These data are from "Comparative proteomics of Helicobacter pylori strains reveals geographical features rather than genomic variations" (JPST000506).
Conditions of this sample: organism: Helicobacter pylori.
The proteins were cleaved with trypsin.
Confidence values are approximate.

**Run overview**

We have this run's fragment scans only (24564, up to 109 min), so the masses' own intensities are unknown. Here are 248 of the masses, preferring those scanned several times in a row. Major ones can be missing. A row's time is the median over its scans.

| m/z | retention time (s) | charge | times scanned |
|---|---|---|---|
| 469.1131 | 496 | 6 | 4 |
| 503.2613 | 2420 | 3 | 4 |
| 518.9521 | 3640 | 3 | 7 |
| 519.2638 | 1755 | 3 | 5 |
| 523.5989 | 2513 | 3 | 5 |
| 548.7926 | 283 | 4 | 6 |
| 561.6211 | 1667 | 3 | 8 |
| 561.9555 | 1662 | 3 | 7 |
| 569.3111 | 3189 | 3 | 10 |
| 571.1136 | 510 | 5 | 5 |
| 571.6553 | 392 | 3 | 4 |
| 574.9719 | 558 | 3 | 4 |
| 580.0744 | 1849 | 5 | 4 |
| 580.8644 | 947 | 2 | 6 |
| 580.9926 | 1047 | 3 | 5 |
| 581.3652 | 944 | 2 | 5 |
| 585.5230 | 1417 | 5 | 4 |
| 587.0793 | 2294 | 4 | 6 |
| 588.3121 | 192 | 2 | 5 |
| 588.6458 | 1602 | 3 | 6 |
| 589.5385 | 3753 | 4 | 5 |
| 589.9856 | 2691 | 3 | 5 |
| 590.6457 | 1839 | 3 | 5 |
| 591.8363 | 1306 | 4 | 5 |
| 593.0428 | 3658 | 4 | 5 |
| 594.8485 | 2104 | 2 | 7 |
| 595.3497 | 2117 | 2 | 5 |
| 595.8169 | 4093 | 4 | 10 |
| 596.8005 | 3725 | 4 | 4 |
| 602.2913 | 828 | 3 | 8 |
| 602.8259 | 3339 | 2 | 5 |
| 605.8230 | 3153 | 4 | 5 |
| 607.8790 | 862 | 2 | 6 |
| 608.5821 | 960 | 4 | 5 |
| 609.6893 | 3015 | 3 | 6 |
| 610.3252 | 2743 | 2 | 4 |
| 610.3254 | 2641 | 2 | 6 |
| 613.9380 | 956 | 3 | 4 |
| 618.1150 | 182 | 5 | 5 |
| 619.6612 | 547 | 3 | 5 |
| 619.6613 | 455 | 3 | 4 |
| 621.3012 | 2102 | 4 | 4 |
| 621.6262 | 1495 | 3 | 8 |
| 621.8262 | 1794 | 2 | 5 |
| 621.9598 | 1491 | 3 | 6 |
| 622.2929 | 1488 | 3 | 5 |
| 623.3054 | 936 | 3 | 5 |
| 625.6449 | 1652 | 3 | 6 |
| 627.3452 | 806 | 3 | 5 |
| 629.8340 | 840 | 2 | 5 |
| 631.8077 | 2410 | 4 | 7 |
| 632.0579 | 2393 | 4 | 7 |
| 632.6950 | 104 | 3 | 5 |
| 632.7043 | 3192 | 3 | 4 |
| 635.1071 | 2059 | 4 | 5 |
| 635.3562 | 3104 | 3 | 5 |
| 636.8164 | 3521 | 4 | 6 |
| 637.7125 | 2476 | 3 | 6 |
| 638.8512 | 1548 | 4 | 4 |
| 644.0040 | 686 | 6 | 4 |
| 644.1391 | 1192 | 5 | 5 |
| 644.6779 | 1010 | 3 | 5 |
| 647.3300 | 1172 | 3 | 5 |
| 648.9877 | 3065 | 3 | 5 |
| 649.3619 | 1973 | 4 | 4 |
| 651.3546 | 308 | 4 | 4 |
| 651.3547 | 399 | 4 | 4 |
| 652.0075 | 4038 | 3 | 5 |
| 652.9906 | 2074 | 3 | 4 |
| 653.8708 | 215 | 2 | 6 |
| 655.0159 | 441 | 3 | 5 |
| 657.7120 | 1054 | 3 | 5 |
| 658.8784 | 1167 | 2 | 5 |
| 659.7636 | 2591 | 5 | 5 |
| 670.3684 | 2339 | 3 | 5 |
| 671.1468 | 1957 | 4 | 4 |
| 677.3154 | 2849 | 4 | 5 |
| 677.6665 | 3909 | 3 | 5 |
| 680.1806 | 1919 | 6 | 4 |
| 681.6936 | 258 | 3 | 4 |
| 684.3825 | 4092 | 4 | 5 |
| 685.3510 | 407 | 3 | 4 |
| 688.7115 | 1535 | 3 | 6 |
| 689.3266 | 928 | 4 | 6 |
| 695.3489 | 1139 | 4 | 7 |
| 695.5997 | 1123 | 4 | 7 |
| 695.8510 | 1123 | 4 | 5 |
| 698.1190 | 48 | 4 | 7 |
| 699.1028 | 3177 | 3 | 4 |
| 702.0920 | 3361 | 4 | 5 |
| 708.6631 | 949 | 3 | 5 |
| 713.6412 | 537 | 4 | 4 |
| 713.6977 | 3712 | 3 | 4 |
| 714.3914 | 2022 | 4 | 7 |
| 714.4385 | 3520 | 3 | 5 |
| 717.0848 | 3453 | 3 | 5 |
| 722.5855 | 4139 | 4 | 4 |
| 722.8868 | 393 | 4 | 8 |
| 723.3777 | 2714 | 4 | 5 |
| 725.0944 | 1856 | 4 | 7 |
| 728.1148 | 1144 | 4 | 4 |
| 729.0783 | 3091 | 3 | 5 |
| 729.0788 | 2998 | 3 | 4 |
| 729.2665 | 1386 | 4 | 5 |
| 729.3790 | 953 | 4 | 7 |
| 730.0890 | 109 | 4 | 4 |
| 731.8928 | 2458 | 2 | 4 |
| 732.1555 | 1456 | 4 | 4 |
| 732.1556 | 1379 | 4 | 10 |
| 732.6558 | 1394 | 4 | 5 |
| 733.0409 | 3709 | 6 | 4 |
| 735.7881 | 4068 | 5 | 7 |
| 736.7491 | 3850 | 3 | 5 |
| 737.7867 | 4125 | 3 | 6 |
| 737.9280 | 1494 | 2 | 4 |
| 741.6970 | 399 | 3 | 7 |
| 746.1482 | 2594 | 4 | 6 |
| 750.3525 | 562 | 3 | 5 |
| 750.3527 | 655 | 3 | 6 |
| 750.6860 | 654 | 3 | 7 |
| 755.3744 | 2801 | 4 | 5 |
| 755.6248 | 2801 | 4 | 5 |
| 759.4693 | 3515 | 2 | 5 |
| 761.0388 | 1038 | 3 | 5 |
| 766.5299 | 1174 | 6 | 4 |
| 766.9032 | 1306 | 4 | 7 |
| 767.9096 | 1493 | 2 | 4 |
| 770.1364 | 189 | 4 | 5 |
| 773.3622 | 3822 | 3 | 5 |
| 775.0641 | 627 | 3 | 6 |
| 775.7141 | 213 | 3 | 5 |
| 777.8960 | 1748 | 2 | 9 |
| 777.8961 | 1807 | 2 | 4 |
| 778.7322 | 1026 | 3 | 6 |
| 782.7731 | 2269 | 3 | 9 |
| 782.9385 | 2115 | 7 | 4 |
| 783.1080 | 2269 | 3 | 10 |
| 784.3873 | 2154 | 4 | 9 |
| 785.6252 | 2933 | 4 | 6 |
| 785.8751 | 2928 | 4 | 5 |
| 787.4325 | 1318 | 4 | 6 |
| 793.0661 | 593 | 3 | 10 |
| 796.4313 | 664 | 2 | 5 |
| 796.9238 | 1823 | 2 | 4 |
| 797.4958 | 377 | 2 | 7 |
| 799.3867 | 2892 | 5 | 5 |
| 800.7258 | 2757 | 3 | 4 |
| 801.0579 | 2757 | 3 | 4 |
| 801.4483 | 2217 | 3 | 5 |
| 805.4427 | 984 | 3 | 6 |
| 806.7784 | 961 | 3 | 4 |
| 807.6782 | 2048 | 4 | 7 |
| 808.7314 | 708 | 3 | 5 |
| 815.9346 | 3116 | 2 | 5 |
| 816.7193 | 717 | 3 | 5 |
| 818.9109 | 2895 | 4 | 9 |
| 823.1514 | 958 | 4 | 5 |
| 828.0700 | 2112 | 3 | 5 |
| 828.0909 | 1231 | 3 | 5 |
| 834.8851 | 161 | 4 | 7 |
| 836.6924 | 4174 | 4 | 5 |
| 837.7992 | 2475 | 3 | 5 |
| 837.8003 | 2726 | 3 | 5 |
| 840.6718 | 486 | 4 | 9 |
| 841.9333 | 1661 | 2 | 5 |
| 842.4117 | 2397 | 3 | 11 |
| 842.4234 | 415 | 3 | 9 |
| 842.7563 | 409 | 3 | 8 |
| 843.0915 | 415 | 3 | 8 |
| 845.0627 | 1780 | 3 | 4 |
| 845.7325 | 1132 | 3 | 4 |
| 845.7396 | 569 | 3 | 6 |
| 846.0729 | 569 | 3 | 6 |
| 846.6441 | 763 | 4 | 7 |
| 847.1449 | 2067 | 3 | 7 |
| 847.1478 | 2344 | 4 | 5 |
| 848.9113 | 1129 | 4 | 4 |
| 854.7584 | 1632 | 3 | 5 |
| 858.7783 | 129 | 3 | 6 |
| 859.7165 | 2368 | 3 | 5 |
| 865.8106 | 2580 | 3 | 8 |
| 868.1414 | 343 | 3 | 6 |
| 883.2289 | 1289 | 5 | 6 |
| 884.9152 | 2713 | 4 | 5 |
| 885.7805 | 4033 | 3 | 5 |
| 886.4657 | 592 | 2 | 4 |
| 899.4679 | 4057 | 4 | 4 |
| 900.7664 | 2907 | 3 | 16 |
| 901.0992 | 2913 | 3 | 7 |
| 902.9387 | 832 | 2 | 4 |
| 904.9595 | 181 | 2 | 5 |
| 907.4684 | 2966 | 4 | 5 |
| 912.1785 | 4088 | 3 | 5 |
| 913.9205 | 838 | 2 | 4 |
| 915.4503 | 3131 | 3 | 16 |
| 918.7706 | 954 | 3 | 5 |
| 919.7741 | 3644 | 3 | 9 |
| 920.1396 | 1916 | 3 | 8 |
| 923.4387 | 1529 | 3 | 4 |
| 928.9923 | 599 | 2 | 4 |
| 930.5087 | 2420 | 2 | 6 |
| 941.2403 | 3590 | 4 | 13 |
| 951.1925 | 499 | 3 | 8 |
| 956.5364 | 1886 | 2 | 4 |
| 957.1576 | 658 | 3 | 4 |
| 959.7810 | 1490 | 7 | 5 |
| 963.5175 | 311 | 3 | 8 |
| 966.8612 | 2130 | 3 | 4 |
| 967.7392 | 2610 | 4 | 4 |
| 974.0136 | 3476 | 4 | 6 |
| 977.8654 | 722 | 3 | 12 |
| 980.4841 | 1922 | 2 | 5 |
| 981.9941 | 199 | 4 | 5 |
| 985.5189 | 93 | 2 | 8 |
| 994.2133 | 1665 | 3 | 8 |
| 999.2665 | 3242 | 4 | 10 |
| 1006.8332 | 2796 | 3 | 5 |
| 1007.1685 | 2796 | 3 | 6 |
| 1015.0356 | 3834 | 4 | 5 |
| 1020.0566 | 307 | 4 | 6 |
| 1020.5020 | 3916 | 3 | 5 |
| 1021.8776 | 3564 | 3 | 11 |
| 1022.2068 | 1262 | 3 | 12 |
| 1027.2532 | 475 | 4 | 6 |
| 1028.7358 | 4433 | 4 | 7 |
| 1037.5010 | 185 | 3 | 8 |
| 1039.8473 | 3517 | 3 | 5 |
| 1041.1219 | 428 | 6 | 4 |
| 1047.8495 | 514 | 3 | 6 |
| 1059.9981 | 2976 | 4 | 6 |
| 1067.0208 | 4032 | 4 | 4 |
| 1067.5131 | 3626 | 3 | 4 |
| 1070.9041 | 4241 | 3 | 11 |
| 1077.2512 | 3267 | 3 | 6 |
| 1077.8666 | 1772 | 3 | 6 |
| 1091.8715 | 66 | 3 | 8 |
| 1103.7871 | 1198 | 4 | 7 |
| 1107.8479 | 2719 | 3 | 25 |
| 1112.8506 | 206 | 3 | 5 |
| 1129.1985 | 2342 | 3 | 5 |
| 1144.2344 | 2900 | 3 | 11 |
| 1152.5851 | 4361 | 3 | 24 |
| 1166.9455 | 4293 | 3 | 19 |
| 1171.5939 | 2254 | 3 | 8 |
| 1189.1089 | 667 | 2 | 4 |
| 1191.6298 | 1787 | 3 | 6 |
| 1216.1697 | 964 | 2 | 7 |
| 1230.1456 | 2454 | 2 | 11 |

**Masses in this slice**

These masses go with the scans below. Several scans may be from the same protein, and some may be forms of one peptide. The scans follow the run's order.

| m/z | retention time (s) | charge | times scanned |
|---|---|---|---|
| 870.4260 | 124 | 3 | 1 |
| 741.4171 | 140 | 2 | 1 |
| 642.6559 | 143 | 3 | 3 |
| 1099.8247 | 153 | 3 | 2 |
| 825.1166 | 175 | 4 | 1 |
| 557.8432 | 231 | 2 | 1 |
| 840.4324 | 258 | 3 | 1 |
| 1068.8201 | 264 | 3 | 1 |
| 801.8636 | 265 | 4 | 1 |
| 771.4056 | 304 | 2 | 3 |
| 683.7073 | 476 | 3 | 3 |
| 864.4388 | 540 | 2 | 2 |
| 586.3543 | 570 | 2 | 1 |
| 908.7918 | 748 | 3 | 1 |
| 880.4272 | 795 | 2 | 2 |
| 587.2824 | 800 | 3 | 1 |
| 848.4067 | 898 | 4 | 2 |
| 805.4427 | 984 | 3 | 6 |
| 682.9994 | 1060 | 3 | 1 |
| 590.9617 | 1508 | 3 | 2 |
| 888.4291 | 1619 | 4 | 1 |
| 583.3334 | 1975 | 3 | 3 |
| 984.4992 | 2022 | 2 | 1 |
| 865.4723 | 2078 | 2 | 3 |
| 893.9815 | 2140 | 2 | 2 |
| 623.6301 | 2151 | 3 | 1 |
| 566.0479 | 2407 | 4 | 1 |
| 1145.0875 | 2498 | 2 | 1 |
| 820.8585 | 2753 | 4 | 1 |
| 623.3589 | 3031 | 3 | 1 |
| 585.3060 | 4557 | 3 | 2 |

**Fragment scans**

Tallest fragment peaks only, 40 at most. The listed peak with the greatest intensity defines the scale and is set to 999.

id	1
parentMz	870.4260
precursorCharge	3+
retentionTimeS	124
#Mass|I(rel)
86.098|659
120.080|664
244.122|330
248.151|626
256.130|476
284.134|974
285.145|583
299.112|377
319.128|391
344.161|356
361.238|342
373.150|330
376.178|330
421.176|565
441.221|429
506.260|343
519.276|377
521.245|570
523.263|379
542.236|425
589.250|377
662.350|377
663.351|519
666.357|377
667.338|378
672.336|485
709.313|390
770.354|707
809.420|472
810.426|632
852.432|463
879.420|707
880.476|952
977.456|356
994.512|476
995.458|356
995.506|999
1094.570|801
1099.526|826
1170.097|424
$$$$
Peptide: none found

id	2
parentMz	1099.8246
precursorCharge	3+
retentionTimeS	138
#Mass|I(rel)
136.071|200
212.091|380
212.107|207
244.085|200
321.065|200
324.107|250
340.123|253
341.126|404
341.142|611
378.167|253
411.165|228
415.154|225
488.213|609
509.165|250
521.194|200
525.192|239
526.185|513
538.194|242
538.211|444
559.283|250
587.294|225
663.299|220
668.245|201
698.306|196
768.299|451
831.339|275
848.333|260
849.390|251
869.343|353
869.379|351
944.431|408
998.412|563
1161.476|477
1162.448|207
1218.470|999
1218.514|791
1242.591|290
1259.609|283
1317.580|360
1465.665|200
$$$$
Peptide: QNNADFSTILNAYAPNVFVGYETTEC[Carbamidomethyl]C[Carbamidomethyl]AK
Probability: 60%
Competing matches: none of these (prob. 40%)
Source protein: a variant or close relative of Alanine--tRNA ligase (alaS, P56452), if the peptide is right
What each peak is: 340.123 b3-NH3, 411.165 b4-NH3, 415.154 NNAD internal, 526.185 b5-NH3, 538.211 y4, 768.299 y6, 869.343 y7, 1218.470 y10

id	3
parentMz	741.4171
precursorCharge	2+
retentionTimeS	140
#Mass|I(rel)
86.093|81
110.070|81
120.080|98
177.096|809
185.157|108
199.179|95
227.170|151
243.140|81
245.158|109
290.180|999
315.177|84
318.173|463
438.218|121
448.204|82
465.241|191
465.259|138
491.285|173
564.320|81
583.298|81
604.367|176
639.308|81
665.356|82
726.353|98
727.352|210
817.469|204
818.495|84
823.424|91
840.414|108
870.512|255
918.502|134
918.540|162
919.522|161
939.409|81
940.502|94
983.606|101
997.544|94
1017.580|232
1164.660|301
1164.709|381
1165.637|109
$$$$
Peptide: LGFFSLAPLEFLK
Probability: 90%
Source protein: Probable peptidoglycan glycosyltransferase FtsW (ftsW, P56096)
What each peak is: 86.093 imm(L/I), 120.080 imm(F), 290.180 a3, 318.173 b3, 465.241 b4, 665.356 b6, 817.469 y7, 1017.580 y9, 1164.660 y10

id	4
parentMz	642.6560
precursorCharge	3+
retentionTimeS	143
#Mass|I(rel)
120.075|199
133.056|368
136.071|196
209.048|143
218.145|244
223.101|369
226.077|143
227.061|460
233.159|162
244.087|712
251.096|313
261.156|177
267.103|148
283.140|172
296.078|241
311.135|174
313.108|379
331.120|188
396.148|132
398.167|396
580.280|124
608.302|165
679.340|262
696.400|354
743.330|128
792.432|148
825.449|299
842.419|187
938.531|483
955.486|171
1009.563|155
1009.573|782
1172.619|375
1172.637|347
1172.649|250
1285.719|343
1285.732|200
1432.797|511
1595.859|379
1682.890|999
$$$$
Peptide: DQSYFLYALEHEVIAK
Probability: 99%
Source protein: tRNA-specific 2-thiouridylase MnmA (mnmA, Q9ZJQ0)
What each peak is: 313.108 b3-H2O, 331.120 b3, 696.400 y6, 825.449 y7, 938.531 y8, 1009.563 y9, 1172.637 y10, 1285.719 y11, 1432.797 y12, 1595.859 y13, 1682.890 y14

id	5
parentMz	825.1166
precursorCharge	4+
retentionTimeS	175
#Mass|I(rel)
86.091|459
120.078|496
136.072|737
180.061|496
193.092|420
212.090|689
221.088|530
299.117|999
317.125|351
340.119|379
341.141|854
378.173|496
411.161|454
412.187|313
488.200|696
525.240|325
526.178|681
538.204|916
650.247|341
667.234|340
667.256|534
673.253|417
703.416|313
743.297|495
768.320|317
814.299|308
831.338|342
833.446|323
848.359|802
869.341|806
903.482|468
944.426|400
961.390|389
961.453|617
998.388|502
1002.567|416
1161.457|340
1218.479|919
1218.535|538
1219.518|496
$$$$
Peptide: QNNADFSTILNAYAPNVFVGYETTEC[Carbamidomethyl]C[Carbamidomethyl]AK
Probability: 60%
Competing matches: none of these (prob. 40%)
Source protein: a variant or close relative of Alanine--tRNA ligase (alaS, P56452), if the peptide is right
What each peak is: 120.078 imm(F), 340.119 b3-NH3, 411.161 b4-NH3, 538.204 y4, 667.256 y5, 673.253 b6-NH3, 869.341 y7, 998.388 y8, 1161.457 y9, 1218.479 y10

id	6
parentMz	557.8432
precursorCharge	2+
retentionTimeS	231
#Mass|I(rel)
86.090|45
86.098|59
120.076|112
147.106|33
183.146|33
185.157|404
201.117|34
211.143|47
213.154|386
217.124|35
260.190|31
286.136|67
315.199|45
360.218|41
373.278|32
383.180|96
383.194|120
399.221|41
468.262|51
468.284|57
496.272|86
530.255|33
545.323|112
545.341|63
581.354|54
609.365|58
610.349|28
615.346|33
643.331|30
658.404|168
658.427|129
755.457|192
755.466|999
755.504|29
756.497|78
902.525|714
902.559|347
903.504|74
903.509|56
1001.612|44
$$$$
Peptide: LVFPLGDLLK
Probability: 99%
Source protein: tRNA-specific 2-thiouridylase MnmA (mnmA, Q9ZJQ0)
What each peak is: 86.098 imm(L/I), 183.146 PL-CO internal, 211.143 PL internal, 213.154 b2, 260.190 y2, 286.136 LGD internal, 360.218 b3, 373.278 y3, 399.221 LGDL internal, 496.272 PLGDL internal, 545.323 y5, 609.365 b6-H2O, 658.404 y6, 755.466 y7, 902.525 y8, 1001.612 y9

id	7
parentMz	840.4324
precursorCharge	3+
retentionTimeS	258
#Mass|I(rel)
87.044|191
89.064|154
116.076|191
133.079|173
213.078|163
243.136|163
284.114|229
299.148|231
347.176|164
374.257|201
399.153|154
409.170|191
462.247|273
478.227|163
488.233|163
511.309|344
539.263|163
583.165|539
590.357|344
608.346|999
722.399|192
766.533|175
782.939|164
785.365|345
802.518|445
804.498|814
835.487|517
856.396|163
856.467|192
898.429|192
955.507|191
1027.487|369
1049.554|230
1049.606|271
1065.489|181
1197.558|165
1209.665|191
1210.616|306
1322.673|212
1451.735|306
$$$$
Peptide: IGPNASVSEVLELC[Carbamidomethyl]DVLNPHNLK as its M+1 isotope
Probability: 30%
Competing matches: IGPNASVSEVLELC[Carbamidomethyl]DVLNPHNIK as its M+1 isotope (prob. 30%); IGPN[Deamidated]ASVSEVLELC[Carbamidomethyl]DVLNPHNLK (prob. 25%)
Source protein: Phospho-2-dehydro-3-deoxyheptonate aldolase (DB721_00560, A0A7Z6X8V5)
What each peak is (best match): 462.247 LNPH internal, 511.309 y4, 608.346 y5, 722.399 y6, 835.487 y7, 1049.554 y9, 1322.673 y11, 1451.735 y12

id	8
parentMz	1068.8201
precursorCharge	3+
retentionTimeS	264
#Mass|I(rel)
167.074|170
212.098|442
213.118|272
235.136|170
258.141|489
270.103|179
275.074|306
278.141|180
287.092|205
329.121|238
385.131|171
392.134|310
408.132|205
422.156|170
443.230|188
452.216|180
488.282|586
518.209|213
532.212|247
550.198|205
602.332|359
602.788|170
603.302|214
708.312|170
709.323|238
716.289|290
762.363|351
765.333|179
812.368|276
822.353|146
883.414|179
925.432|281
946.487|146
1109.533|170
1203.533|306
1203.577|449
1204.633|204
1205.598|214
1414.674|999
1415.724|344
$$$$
Peptide: SAVYDEFISAYEEGQTPNPC[Carbamidomethyl]ALC[Carbamidomethyl]NPLMK
Probability: 90%
Source protein: a variant or close relative of tRNA-specific 2-thiouridylase MnmA (mnmA, Q9ZJQ0)
What each peak is: 258.141 b3, 422.156 YEE internal, 488.282 y4, 602.332 y5, 716.289 PC[Carbamidomethyl]ALC[Carbamidomethyl]N internal, 762.363 y6, 925.432 b8, 946.487 y8, 1203.577 y10, 1414.674 y12

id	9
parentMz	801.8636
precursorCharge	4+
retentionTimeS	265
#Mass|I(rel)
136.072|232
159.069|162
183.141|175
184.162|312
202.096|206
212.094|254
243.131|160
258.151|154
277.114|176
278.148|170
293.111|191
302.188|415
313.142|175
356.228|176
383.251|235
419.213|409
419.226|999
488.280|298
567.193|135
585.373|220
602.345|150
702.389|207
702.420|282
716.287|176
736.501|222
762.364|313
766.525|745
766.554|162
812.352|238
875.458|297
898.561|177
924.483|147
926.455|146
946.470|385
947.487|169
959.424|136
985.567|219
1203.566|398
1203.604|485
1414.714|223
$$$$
The same neutral mass as scan 8, at another charge and at about the same time. Recurring here: that scan's y5, y6, y8 and y10.
Peptide: SAVYDEFISAYEEGQTPNPC[Carbamidomethyl]ALC[Carbamidomethyl]NPLMK
Probability: 90%
Source protein: a variant or close relative of tRNA-specific 2-thiouridylase MnmA (mnmA, Q9ZJQ0)
What each peak is: 278.148 y2, 602.345 y5, 762.364 y6, 812.352 b7, 875.458 y7, 946.470 y8, 1203.566 y10

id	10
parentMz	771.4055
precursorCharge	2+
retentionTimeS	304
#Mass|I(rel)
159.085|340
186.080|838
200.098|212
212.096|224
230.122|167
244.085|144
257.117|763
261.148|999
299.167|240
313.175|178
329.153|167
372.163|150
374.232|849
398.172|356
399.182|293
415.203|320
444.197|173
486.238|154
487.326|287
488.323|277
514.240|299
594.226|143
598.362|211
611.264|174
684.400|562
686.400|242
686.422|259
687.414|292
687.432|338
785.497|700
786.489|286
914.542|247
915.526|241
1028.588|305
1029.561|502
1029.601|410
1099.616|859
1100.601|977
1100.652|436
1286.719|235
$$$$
Peptide: ANAWANEVAQILGGK
Probability: 90%
Source protein: a variant or close relative of Alanine--tRNA ligase (alaS, P56452)
What each peak is: 487.326 y5, 514.240 b5, 598.362 y6-NH3, 611.264 b6-NH3, 686.422 y7, 785.497 y8, 914.542 y9, 1028.588 y10, 1099.616 y11

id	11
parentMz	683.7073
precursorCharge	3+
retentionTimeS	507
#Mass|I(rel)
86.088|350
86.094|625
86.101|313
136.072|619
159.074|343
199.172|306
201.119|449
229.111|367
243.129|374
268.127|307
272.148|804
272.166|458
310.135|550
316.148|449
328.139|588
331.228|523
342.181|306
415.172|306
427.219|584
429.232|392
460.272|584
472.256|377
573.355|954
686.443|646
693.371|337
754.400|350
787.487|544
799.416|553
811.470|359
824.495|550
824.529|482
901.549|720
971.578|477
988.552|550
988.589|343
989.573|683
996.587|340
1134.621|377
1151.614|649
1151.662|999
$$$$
Peptide: SAILSPTEVYSNTLLELAK
Probability: 99%
Source protein: a variant or close relative of 1-deoxy-D-xylulose-5-phosphate synthase (dxs, O25121)
What each peak is: 86.094 imm(L/I), 136.072 imm(Y), 159.074 b2, 201.119 y2-NH3, 272.166 b3, 331.228 y3, 460.272 y4, 573.355 y5, 686.443 y6, 787.487 y7, 799.416 b8, 901.549 y8, 988.552 y9, 1134.621 y10-NH3, 1151.614 y10

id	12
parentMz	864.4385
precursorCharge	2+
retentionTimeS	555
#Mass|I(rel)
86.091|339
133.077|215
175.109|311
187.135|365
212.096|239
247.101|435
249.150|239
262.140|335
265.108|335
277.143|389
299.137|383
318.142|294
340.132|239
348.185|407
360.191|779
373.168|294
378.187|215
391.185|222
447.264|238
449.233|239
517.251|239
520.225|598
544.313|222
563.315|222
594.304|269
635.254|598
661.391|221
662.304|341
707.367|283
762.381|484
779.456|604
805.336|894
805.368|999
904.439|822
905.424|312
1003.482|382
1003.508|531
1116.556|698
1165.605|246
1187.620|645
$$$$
Peptide: YTLYALVVGLDEEDK
Probability: 99%
Source protein: Glycosyltransferase family 8 protein (F7218_06430, A0A7K1P199)
What each peak is: 262.140 y2, 360.191 b3-H2O, 373.168 y3-H2O, 391.185 y3, 447.264 YALV internal, 520.225 y4, 594.304 y11^2, 635.254 y5, 707.367 b6-H2O, 805.368 y7, 904.439 y8, 1003.482 y9, 1116.556 y10, 1187.620 y11

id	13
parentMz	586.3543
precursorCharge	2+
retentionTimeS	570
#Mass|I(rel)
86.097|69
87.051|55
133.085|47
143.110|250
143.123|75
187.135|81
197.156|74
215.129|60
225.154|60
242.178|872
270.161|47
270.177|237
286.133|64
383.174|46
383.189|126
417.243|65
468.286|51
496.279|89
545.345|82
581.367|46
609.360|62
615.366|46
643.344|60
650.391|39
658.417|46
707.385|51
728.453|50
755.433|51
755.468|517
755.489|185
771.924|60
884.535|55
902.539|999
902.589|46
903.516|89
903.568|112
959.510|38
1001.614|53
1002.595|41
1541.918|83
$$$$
Peptide: [Carbamidomethyl]-LVFPLGDLLK
Probability: 35%
Competing matches: none of these (prob. 65%)
Source protein: tRNA-specific 2-thiouridylase MnmA (mnmA, Q9ZJQ0), if the peptide is right
What each peak is: 86.097 imm(L/I), 270.177 b2, 417.243 b3, 496.279 PLGDL internal, 609.360 PLGDLL internal, 658.417 y6, 755.468 y7, 884.535 y8-H2O, 902.539 y8, 1001.614 y9

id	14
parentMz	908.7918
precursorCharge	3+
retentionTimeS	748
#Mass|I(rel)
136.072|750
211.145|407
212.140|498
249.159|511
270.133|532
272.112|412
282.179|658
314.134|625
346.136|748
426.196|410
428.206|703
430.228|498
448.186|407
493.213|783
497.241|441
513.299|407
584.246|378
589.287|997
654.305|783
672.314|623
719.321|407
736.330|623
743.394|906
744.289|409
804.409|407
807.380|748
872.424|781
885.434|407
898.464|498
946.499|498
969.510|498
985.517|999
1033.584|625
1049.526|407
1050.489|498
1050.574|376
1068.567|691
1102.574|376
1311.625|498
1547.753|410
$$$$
Peptide: QNAIALESAAVPLAYYLEAM[Oxidation]GQQTR
Probability: 60%
Competing matches: none of these (prob. 40%)
Source protein: Hop family outer membrane protein HopI (hopI, A0AAE7P8B7), if the peptide is right
What each peak is: 719.321 y6-NH3, 736.330 y6, 807.380 y7, 872.424 y8-CH4SO, 898.464 b9, 969.510 b10, 1050.574 b11-H2O, 1068.567 b11

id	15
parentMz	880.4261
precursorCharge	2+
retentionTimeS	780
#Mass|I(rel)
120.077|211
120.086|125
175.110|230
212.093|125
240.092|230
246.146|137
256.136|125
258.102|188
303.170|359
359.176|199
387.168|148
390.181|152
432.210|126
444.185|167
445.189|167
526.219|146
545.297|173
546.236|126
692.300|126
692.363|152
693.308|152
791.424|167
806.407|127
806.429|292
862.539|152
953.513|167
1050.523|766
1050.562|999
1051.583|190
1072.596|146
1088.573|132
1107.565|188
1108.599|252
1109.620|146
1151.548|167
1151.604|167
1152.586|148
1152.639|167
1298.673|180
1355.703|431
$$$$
Peptide: EQFGFTPFNFIEGAR
Probability: 90%
Source protein: Flagellum-specific ATP synthase (fliI, O07025)
What each peak is: 120.077 imm(F), 240.092 b2-H2O, 258.102 b2, 303.170 y3, 432.210 y4, 444.185 b4-H2O, 545.297 y5, 692.300 b6-H2O, 692.363 y6, 806.407 y7, 1050.523 y9

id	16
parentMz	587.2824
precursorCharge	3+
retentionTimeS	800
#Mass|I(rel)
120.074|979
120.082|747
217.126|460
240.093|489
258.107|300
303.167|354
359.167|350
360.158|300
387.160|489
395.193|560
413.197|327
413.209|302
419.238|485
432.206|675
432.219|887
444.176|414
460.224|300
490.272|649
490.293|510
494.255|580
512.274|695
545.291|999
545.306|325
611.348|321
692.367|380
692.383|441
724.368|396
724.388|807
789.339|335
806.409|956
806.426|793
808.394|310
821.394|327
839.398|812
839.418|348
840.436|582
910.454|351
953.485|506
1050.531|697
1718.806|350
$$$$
The same neutral mass as scan 15, at another charge and at about the same time. The peaks in common include scan 15's b2, y4, y5, y6, y7 and y9.
Peptide: EQFGFTPFNFIEGAR
Probability: 99%
Source protein: Flagellum-specific ATP synthase (fliI, O07025)
What each peak is: 120.082 imm(F), 240.093 b2-H2O, 258.107 b2, 359.167 PFN internal, 387.160 b3-H2O, 395.193 y7-NH3^2, 432.219 y4, 545.306 y5, 692.367 y6, 806.409 y7, 953.485 y8, 1050.531 y9

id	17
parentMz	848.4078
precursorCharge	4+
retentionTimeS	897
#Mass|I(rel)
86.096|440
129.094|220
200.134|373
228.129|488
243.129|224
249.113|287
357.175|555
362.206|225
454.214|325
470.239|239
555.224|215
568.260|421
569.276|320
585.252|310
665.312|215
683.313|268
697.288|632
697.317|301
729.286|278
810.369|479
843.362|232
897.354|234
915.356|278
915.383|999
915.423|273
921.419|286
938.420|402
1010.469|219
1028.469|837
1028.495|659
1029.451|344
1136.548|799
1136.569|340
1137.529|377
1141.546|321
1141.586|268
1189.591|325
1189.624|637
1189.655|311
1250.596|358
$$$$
Peptide: SVSSHSGSADLLENLGVNIEMNPTQLENC[Carbamidomethyl]FK
Probability: 90%
Source protein: Anthranilate phosphoribosyltransferase (trpD, P56737)
What each peak is: 86.096 imm(L/I), 357.175 LEN internal, 454.214 y3, 568.260 y4, 585.252 b6, 697.288 y5, 810.369 y6, 897.354 b10-H2O, 915.383 b10, 921.419 y7-NH3, 1010.469 b11-H2O, 1028.469 b11, 1136.548 y9, 1141.546 b12, 1250.596 y10

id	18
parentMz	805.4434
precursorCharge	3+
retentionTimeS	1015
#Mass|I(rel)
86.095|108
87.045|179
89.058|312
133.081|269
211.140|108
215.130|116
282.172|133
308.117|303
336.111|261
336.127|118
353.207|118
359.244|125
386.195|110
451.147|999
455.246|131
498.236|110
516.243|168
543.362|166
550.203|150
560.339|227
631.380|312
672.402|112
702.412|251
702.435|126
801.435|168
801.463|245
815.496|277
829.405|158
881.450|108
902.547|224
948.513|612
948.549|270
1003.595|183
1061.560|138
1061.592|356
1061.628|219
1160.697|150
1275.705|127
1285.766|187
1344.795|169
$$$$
Peptide: SSGQGVIEALSTPLATSLAASNLVK
Probability: 90%
Source protein: Cag pathogenicity island protein (HP0529, Q75WX7)
What each peak is: 86.095 imm(L/I), 498.236 b6-H2O, 516.243 b6, 560.339 y5, 631.380 y6, 702.412 y7, 815.496 y8, 829.405 b9, 902.547 y9, 1003.595 y10

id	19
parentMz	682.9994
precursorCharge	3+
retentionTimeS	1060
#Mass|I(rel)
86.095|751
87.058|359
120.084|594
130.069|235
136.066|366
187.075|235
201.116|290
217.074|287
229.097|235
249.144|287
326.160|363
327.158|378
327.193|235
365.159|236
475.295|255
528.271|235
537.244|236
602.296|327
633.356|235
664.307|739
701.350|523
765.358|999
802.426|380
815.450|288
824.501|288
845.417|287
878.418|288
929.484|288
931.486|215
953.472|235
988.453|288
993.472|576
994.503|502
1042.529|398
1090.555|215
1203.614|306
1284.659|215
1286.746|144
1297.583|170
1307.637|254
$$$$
Peptide: LYDTFGFPLDLTNDM[Oxidation]LR
Probability: 90%
Source protein: Alanine--tRNA ligase (alaS, P56452)
What each peak is: 86.095 imm(L/I), 120.084 imm(F), 602.296 y10^2, 664.307 y5, 765.358 y6, 993.472 y8, 1203.614 y10

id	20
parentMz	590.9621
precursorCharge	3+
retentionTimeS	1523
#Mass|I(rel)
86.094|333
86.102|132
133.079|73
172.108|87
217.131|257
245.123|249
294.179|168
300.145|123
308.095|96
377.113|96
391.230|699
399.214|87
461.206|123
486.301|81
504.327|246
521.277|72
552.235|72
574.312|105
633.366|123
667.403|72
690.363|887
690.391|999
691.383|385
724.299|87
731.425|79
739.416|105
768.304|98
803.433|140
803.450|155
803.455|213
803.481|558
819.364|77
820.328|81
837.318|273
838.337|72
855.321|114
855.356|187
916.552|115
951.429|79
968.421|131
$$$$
Peptide: MLFC[Carbamidomethyl]SESLLGELPFK
Probability: 99%
Source protein: Valine--tRNA ligase (valS, P56000)
What each peak is: 86.094 imm(L/I), 294.179 y2, 377.113 C[Carbamidomethyl]SE internal, 391.230 y3, 504.327 y4, 552.235 b4, 633.366 y5, 690.391 y6, 768.304 b6, 803.455 y7, 837.318 b7-H2O, 855.321 b7, 916.552 y8, 968.421 b8

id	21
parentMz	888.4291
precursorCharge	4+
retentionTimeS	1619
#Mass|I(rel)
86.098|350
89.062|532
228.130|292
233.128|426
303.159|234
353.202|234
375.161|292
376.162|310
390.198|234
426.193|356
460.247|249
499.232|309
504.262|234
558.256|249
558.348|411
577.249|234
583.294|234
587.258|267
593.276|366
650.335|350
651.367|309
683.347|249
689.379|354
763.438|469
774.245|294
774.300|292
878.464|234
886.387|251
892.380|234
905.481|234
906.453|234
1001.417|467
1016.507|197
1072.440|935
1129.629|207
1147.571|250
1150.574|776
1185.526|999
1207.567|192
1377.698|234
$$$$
Peptide: no peptide assigned

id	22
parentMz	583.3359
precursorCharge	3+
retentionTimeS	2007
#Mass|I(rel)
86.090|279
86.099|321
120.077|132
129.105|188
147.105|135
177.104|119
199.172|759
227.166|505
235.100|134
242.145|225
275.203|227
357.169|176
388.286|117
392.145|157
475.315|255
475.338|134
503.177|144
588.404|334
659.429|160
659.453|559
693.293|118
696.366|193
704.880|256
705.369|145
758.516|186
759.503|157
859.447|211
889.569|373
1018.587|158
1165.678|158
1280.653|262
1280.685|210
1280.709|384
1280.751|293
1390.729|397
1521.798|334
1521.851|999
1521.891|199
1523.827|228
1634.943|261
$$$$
Peptide: LLLQDFEMVALSLKK
Probability: 99%
Source protein: Serine--tRNA ligase (serS, A0ABD7CET9)
What each peak is: 86.099 imm(L/I), 275.203 y2, 388.286 y3, 392.145 DFE internal, 475.315 y4, 588.404 y5, 659.453 y6, 696.366 y12-NH3^2, 704.880 y12^2, 758.516 y7, 859.447 b7, 889.569 y8, 1018.587 y9, 1165.678 y10, 1280.685 y11, 1390.729 y12-H2O, 1521.851 y13, 1634.943 y14

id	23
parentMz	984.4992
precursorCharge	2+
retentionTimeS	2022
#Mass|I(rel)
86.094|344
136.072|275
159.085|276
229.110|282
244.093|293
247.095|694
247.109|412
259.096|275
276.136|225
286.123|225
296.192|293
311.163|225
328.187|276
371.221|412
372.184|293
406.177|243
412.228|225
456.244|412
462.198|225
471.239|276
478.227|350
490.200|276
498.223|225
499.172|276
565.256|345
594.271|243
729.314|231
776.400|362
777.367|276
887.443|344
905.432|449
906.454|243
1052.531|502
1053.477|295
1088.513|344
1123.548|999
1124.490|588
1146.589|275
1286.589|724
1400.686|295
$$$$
Peptide: GAVVELLYAFESGNEEIK
Probability: 60%
Competing matches: none of these (prob. 40%)
Source protein: Transcription antitermination protein NusB (nusB, O24853), if the peptide is right
What each peak is: 86.094 imm(L/I), 328.187 VVE internal, 456.244 b5, 905.432 y8, 1123.548 y10, 1286.589 y11

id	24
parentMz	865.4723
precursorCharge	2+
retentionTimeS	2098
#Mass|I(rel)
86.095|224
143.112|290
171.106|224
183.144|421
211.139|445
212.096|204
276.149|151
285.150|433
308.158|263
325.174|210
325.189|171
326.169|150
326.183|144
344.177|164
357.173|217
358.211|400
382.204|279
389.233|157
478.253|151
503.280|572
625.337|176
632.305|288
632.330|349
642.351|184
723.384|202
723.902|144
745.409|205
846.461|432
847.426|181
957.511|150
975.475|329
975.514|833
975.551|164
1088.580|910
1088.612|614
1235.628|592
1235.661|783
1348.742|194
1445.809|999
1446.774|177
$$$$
Peptide: GINPLFLETLENLEK
Probability: 99%
Source protein: Phosphogluconate dehydratase (edd, P56111)
What each peak is: 86.095 imm(L/I), 285.150 b3, 325.189 INP internal, 357.173 LEN internal, 358.211 PLF internal, 382.204 b4, 389.233 y3, 503.280 y4, 625.337 b6-NH3, 632.330 y5, 642.351 b6, 723.384 y12^2, 745.409 y6, 846.461 y7, 975.514 y8, 1088.580 y9, 1235.661 y10, 1348.742 y11, 1445.809 y12

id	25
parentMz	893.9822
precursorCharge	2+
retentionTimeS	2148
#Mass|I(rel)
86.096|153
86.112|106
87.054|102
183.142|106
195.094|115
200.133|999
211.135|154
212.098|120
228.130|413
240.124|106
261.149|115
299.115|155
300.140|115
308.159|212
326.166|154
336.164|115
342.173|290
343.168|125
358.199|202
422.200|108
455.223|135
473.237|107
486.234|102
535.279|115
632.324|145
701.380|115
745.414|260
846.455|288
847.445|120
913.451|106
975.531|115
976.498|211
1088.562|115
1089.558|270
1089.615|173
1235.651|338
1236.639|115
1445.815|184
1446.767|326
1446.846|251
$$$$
Peptide: [Carbamidomethyl]-GINPLFLETLENLEK
Probability: 35%
Competing matches: none of these (prob. 65%)
Source protein: Phosphogluconate dehydratase (edd, P56111), if the peptide is right
What each peak is: 86.096 imm(L/I), 87.054 a1, 342.173 b3, 422.200 b4-NH3, 535.279 b5-NH3, 632.324 y5, 745.414 y6, 846.455 y7, 1088.562 y9, 1235.651 y10, 1445.815 y12

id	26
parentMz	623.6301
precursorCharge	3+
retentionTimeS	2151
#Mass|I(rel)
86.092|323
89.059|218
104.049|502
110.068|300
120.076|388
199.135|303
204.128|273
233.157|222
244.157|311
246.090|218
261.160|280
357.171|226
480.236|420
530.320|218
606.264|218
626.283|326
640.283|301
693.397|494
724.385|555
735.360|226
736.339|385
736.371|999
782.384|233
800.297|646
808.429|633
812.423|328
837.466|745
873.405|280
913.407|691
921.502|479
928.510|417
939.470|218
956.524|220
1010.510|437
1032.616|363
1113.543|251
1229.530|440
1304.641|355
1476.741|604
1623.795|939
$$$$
Peptide: GGMFLLHSILC[Carbamidomethyl]C[Carbamidomethyl]FEGK
Probability: 90%
Source protein: Cyclopropane fatty acid synthase (cfaS, A0AAW8XGQ5)
What each peak is: 246.090 b3, 480.236 y4, 640.283 y5, 800.297 y6, 913.407 y7, 1476.741 y12, 1623.795 y13

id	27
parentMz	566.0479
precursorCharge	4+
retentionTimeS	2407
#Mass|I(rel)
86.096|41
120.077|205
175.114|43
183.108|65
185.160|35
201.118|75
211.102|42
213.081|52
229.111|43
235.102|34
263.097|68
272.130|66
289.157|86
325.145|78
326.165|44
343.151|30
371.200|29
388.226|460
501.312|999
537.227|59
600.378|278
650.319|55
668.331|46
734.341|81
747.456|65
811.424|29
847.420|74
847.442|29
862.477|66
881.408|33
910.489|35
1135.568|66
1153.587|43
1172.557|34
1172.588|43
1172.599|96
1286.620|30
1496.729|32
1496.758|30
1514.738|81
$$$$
Peptide: EVNPDIIKDEVFDFVIVNR
Probability: 90%
Source protein: Cag pathogenicity island protein 24 (cag24, A0A2Z5W8U7)
What each peak is: 86.096 imm(L/I), 272.130 y2-NH3, 289.157 y2, 325.145 b3-H2O, 371.200 y3-NH3, 388.226 y3, 501.312 y4, 537.227 b5-H2O, 600.378 y5, 650.319 b6-H2O, 668.331 b6, 747.456 y6, 862.477 y7, 1135.568 b10-H2O, 1153.587 b10, 1496.729 b13-H2O, 1514.738 b13

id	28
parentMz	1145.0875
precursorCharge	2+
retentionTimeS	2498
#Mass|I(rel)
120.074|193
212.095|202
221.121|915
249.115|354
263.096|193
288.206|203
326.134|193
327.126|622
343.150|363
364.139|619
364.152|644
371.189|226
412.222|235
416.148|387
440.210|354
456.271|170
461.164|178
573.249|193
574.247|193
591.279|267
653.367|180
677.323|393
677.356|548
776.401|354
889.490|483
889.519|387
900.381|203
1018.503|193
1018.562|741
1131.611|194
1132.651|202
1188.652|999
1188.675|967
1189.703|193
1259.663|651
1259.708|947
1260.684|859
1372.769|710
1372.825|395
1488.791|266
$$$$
Peptide: TFDLNPNDIAGLELVC[Carbamidomethyl]QTLR
Probability: 85%
Competing matches: none of these (prob. 15%)
Source protein: 1-deoxy-D-xylulose-5-phosphate synthase (dxs, O25121)
What each peak is: 288.206 y2, 364.152 b3, 574.247 b5-NH3, 591.279 b5, 776.401 y6, 889.490 y7, 900.381 b8-NH3, 1131.611 y9, 1188.652 y10, 1259.663 y11, 1372.769 y12

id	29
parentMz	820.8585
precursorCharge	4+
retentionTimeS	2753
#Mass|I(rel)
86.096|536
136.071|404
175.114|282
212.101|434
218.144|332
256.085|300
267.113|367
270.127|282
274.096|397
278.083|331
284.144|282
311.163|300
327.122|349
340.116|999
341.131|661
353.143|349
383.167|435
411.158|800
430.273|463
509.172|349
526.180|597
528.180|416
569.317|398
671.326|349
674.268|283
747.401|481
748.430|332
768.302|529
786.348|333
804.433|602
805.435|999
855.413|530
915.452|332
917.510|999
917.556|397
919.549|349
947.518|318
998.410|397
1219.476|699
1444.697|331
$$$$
Peptide: [Gln->pyro-Glu]-QNNADFSTILNAYAPNVFVGYETTEC[Carbamidomethyl]C[Carbamidomethyl]AK
Probability: 60%
Competing matches: none of these (prob. 40%)
Source protein: a variant or close relative of Alanine--tRNA ligase (alaS, P56452), if the peptide is right
What each peak is: 86.096 imm(L/I), 383.167 a4, 411.158 b4, 509.172 b5-NH3, 526.180 b5, 768.302 y6, 998.410 y8

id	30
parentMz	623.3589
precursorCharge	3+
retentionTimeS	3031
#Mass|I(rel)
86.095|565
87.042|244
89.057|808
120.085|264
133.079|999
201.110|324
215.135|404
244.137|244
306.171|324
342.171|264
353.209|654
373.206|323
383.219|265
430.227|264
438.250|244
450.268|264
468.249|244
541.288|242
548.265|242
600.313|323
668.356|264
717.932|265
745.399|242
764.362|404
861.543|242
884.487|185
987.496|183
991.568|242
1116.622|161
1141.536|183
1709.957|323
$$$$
Peptide: no reliable match

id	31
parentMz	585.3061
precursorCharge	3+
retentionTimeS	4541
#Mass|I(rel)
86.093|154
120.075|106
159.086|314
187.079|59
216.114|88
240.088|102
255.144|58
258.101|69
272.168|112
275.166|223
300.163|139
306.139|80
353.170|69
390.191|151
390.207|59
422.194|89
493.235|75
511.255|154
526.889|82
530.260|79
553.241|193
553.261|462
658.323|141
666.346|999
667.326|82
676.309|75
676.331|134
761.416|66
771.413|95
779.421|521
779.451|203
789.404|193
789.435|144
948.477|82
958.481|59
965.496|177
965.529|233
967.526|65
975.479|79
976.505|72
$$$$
Peptide: EQLSAFIWLLYDGAK
Probability: 99%
Source protein: Chaperone protein HtpG (htpG, P56116)
What each peak is: 86.093 imm(L/I), 258.101 b2, 275.166 y3, 306.139 SAF internal, 390.191 y4, 390.207 y7^2, 511.255 b5-H2O, 553.261 y5, 658.323 b6-H2O, 666.346 y6, 676.331 b6, 761.416 y7-H2O, 771.413 b7-H2O, 779.421 y7, 789.404 b7, 948.477 y8-NH3, 965.496 y8, 975.479 b8

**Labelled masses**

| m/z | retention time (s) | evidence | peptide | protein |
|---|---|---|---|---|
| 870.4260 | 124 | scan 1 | unlabelled | - |
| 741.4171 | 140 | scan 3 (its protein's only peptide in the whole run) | LGFFSLAPLEFLK | ftsW (rests on one peptide) |
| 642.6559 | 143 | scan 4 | DQSYFLYALEHEVIAK | mnmA |
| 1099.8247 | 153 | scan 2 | QNNADFSTILNAYAPNVFVGYETTEC[Carbamidomethyl]C[Carbamidomethyl]AK (uncertain) | a variant or close relative of alaS, if the peptide is right |
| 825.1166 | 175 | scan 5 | QNNADFSTILNAYAPNVFVGYETTEC[Carbamidomethyl]C[Carbamidomethyl]AK (uncertain) | a variant or close relative of alaS, if the peptide is right |
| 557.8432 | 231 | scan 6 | LVFPLGDLLK | mnmA |
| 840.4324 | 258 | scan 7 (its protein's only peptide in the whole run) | IGPNASVSEVLELC[Carbamidomethyl]DVLNPHNLK as its M+1 isotope (I or L uncertain) | Phospho-2-dehydro-3-deoxyheptonate aldolase (A0A7Z6X8V5) (rests on one peptide) |
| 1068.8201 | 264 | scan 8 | SAVYDEFISAYEEGQTPNPC[Carbamidomethyl]ALC[Carbamidomethyl]NPLMK | a variant or close relative of mnmA |
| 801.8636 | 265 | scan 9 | SAVYDEFISAYEEGQTPNPC[Carbamidomethyl]ALC[Carbamidomethyl]NPLMK | a variant or close relative of mnmA |
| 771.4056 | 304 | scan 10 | ANAWANEVAQILGGK | a variant or close relative of alaS |
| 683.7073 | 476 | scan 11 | SAILSPTEVYSNTLLELAK | a variant or close relative of dxs |
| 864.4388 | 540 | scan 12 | YTLYALVVGLDEEDK | Glycosyltransferase family 8 protein (A0A7K1P199) |
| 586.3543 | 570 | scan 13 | [Carbamidomethyl]-LVFPLGDLLK (only a guess) | mnmA, if the peptide is right |
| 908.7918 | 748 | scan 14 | QNAIALESAAVPLAYYLEAM[Oxidation]GQQTR (uncertain) | hopI, if the peptide is right |
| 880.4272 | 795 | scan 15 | EQFGFTPFNFIEGAR | fliI |
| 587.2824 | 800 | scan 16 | EQFGFTPFNFIEGAR | fliI |
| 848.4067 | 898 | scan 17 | SVSSHSGSADLLENLGVNIEMNPTQLENC[Carbamidomethyl]FK | trpD |
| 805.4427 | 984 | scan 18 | SSGQGVIEALSTPLATSLAASNLVK | Cag pathogenicity island protein (Q75WX7) |
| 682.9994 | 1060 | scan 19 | LYDTFGFPLDLTNDM[Oxidation]LR | alaS |
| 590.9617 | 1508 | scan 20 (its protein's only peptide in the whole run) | MLFC[Carbamidomethyl]SESLLGELPFK | valS (rests on one peptide) |
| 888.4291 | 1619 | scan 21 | unlabelled | - |
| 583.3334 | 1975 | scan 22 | LLLQDFEMVALSLKK | serS |
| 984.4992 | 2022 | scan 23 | GAVVELLYAFESGNEEIK (uncertain) | nusB, if the peptide is right |
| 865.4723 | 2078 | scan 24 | GINPLFLETLENLEK | edd |
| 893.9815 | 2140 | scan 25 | [Carbamidomethyl]-GINPLFLETLENLEK (only a guess) | edd, if the peptide is right |
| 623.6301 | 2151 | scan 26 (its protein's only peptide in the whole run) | GGMFLLHSILC[Carbamidomethyl]C[Carbamidomethyl]FEGK | cfaS (rests on one peptide) |
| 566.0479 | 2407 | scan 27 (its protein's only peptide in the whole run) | EVNPDIIKDEVFDFVIVNR | cag24 (rests on one peptide) |
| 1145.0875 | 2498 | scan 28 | TFDLNPNDIAGLELVC[Carbamidomethyl]QTLR | dxs |
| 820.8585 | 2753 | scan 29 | [Gln->pyro-Glu]-QNNADFSTILNAYAPNVFVGYETTEC[Carbamidomethyl]C[Carbamidomethyl]AK (uncertain) | a variant or close relative of alaS, if the peptide is right |
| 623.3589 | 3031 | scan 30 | unlabelled | - |
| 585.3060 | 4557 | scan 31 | EQLSAFIWLLYDGAK | htpG |

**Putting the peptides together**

- Scans 4, 6, 8 and 9: 3 peptides of tRNA-specific 2-thiouridylase MnmA (mnmA, Q9ZJQ0) or of its close relatives. Scan 13 may belong here too.
- Scans 10 and 19: 2 peptides of Alanine--tRNA ligase (alaS, P56452) or of its close relatives. Scans 2, 5 and 29 may belong here too.
- Scans 11 and 28: 2 peptides of 1-deoxy-D-xylulose-5-phosphate synthase (dxs, O25121) or of its close relatives.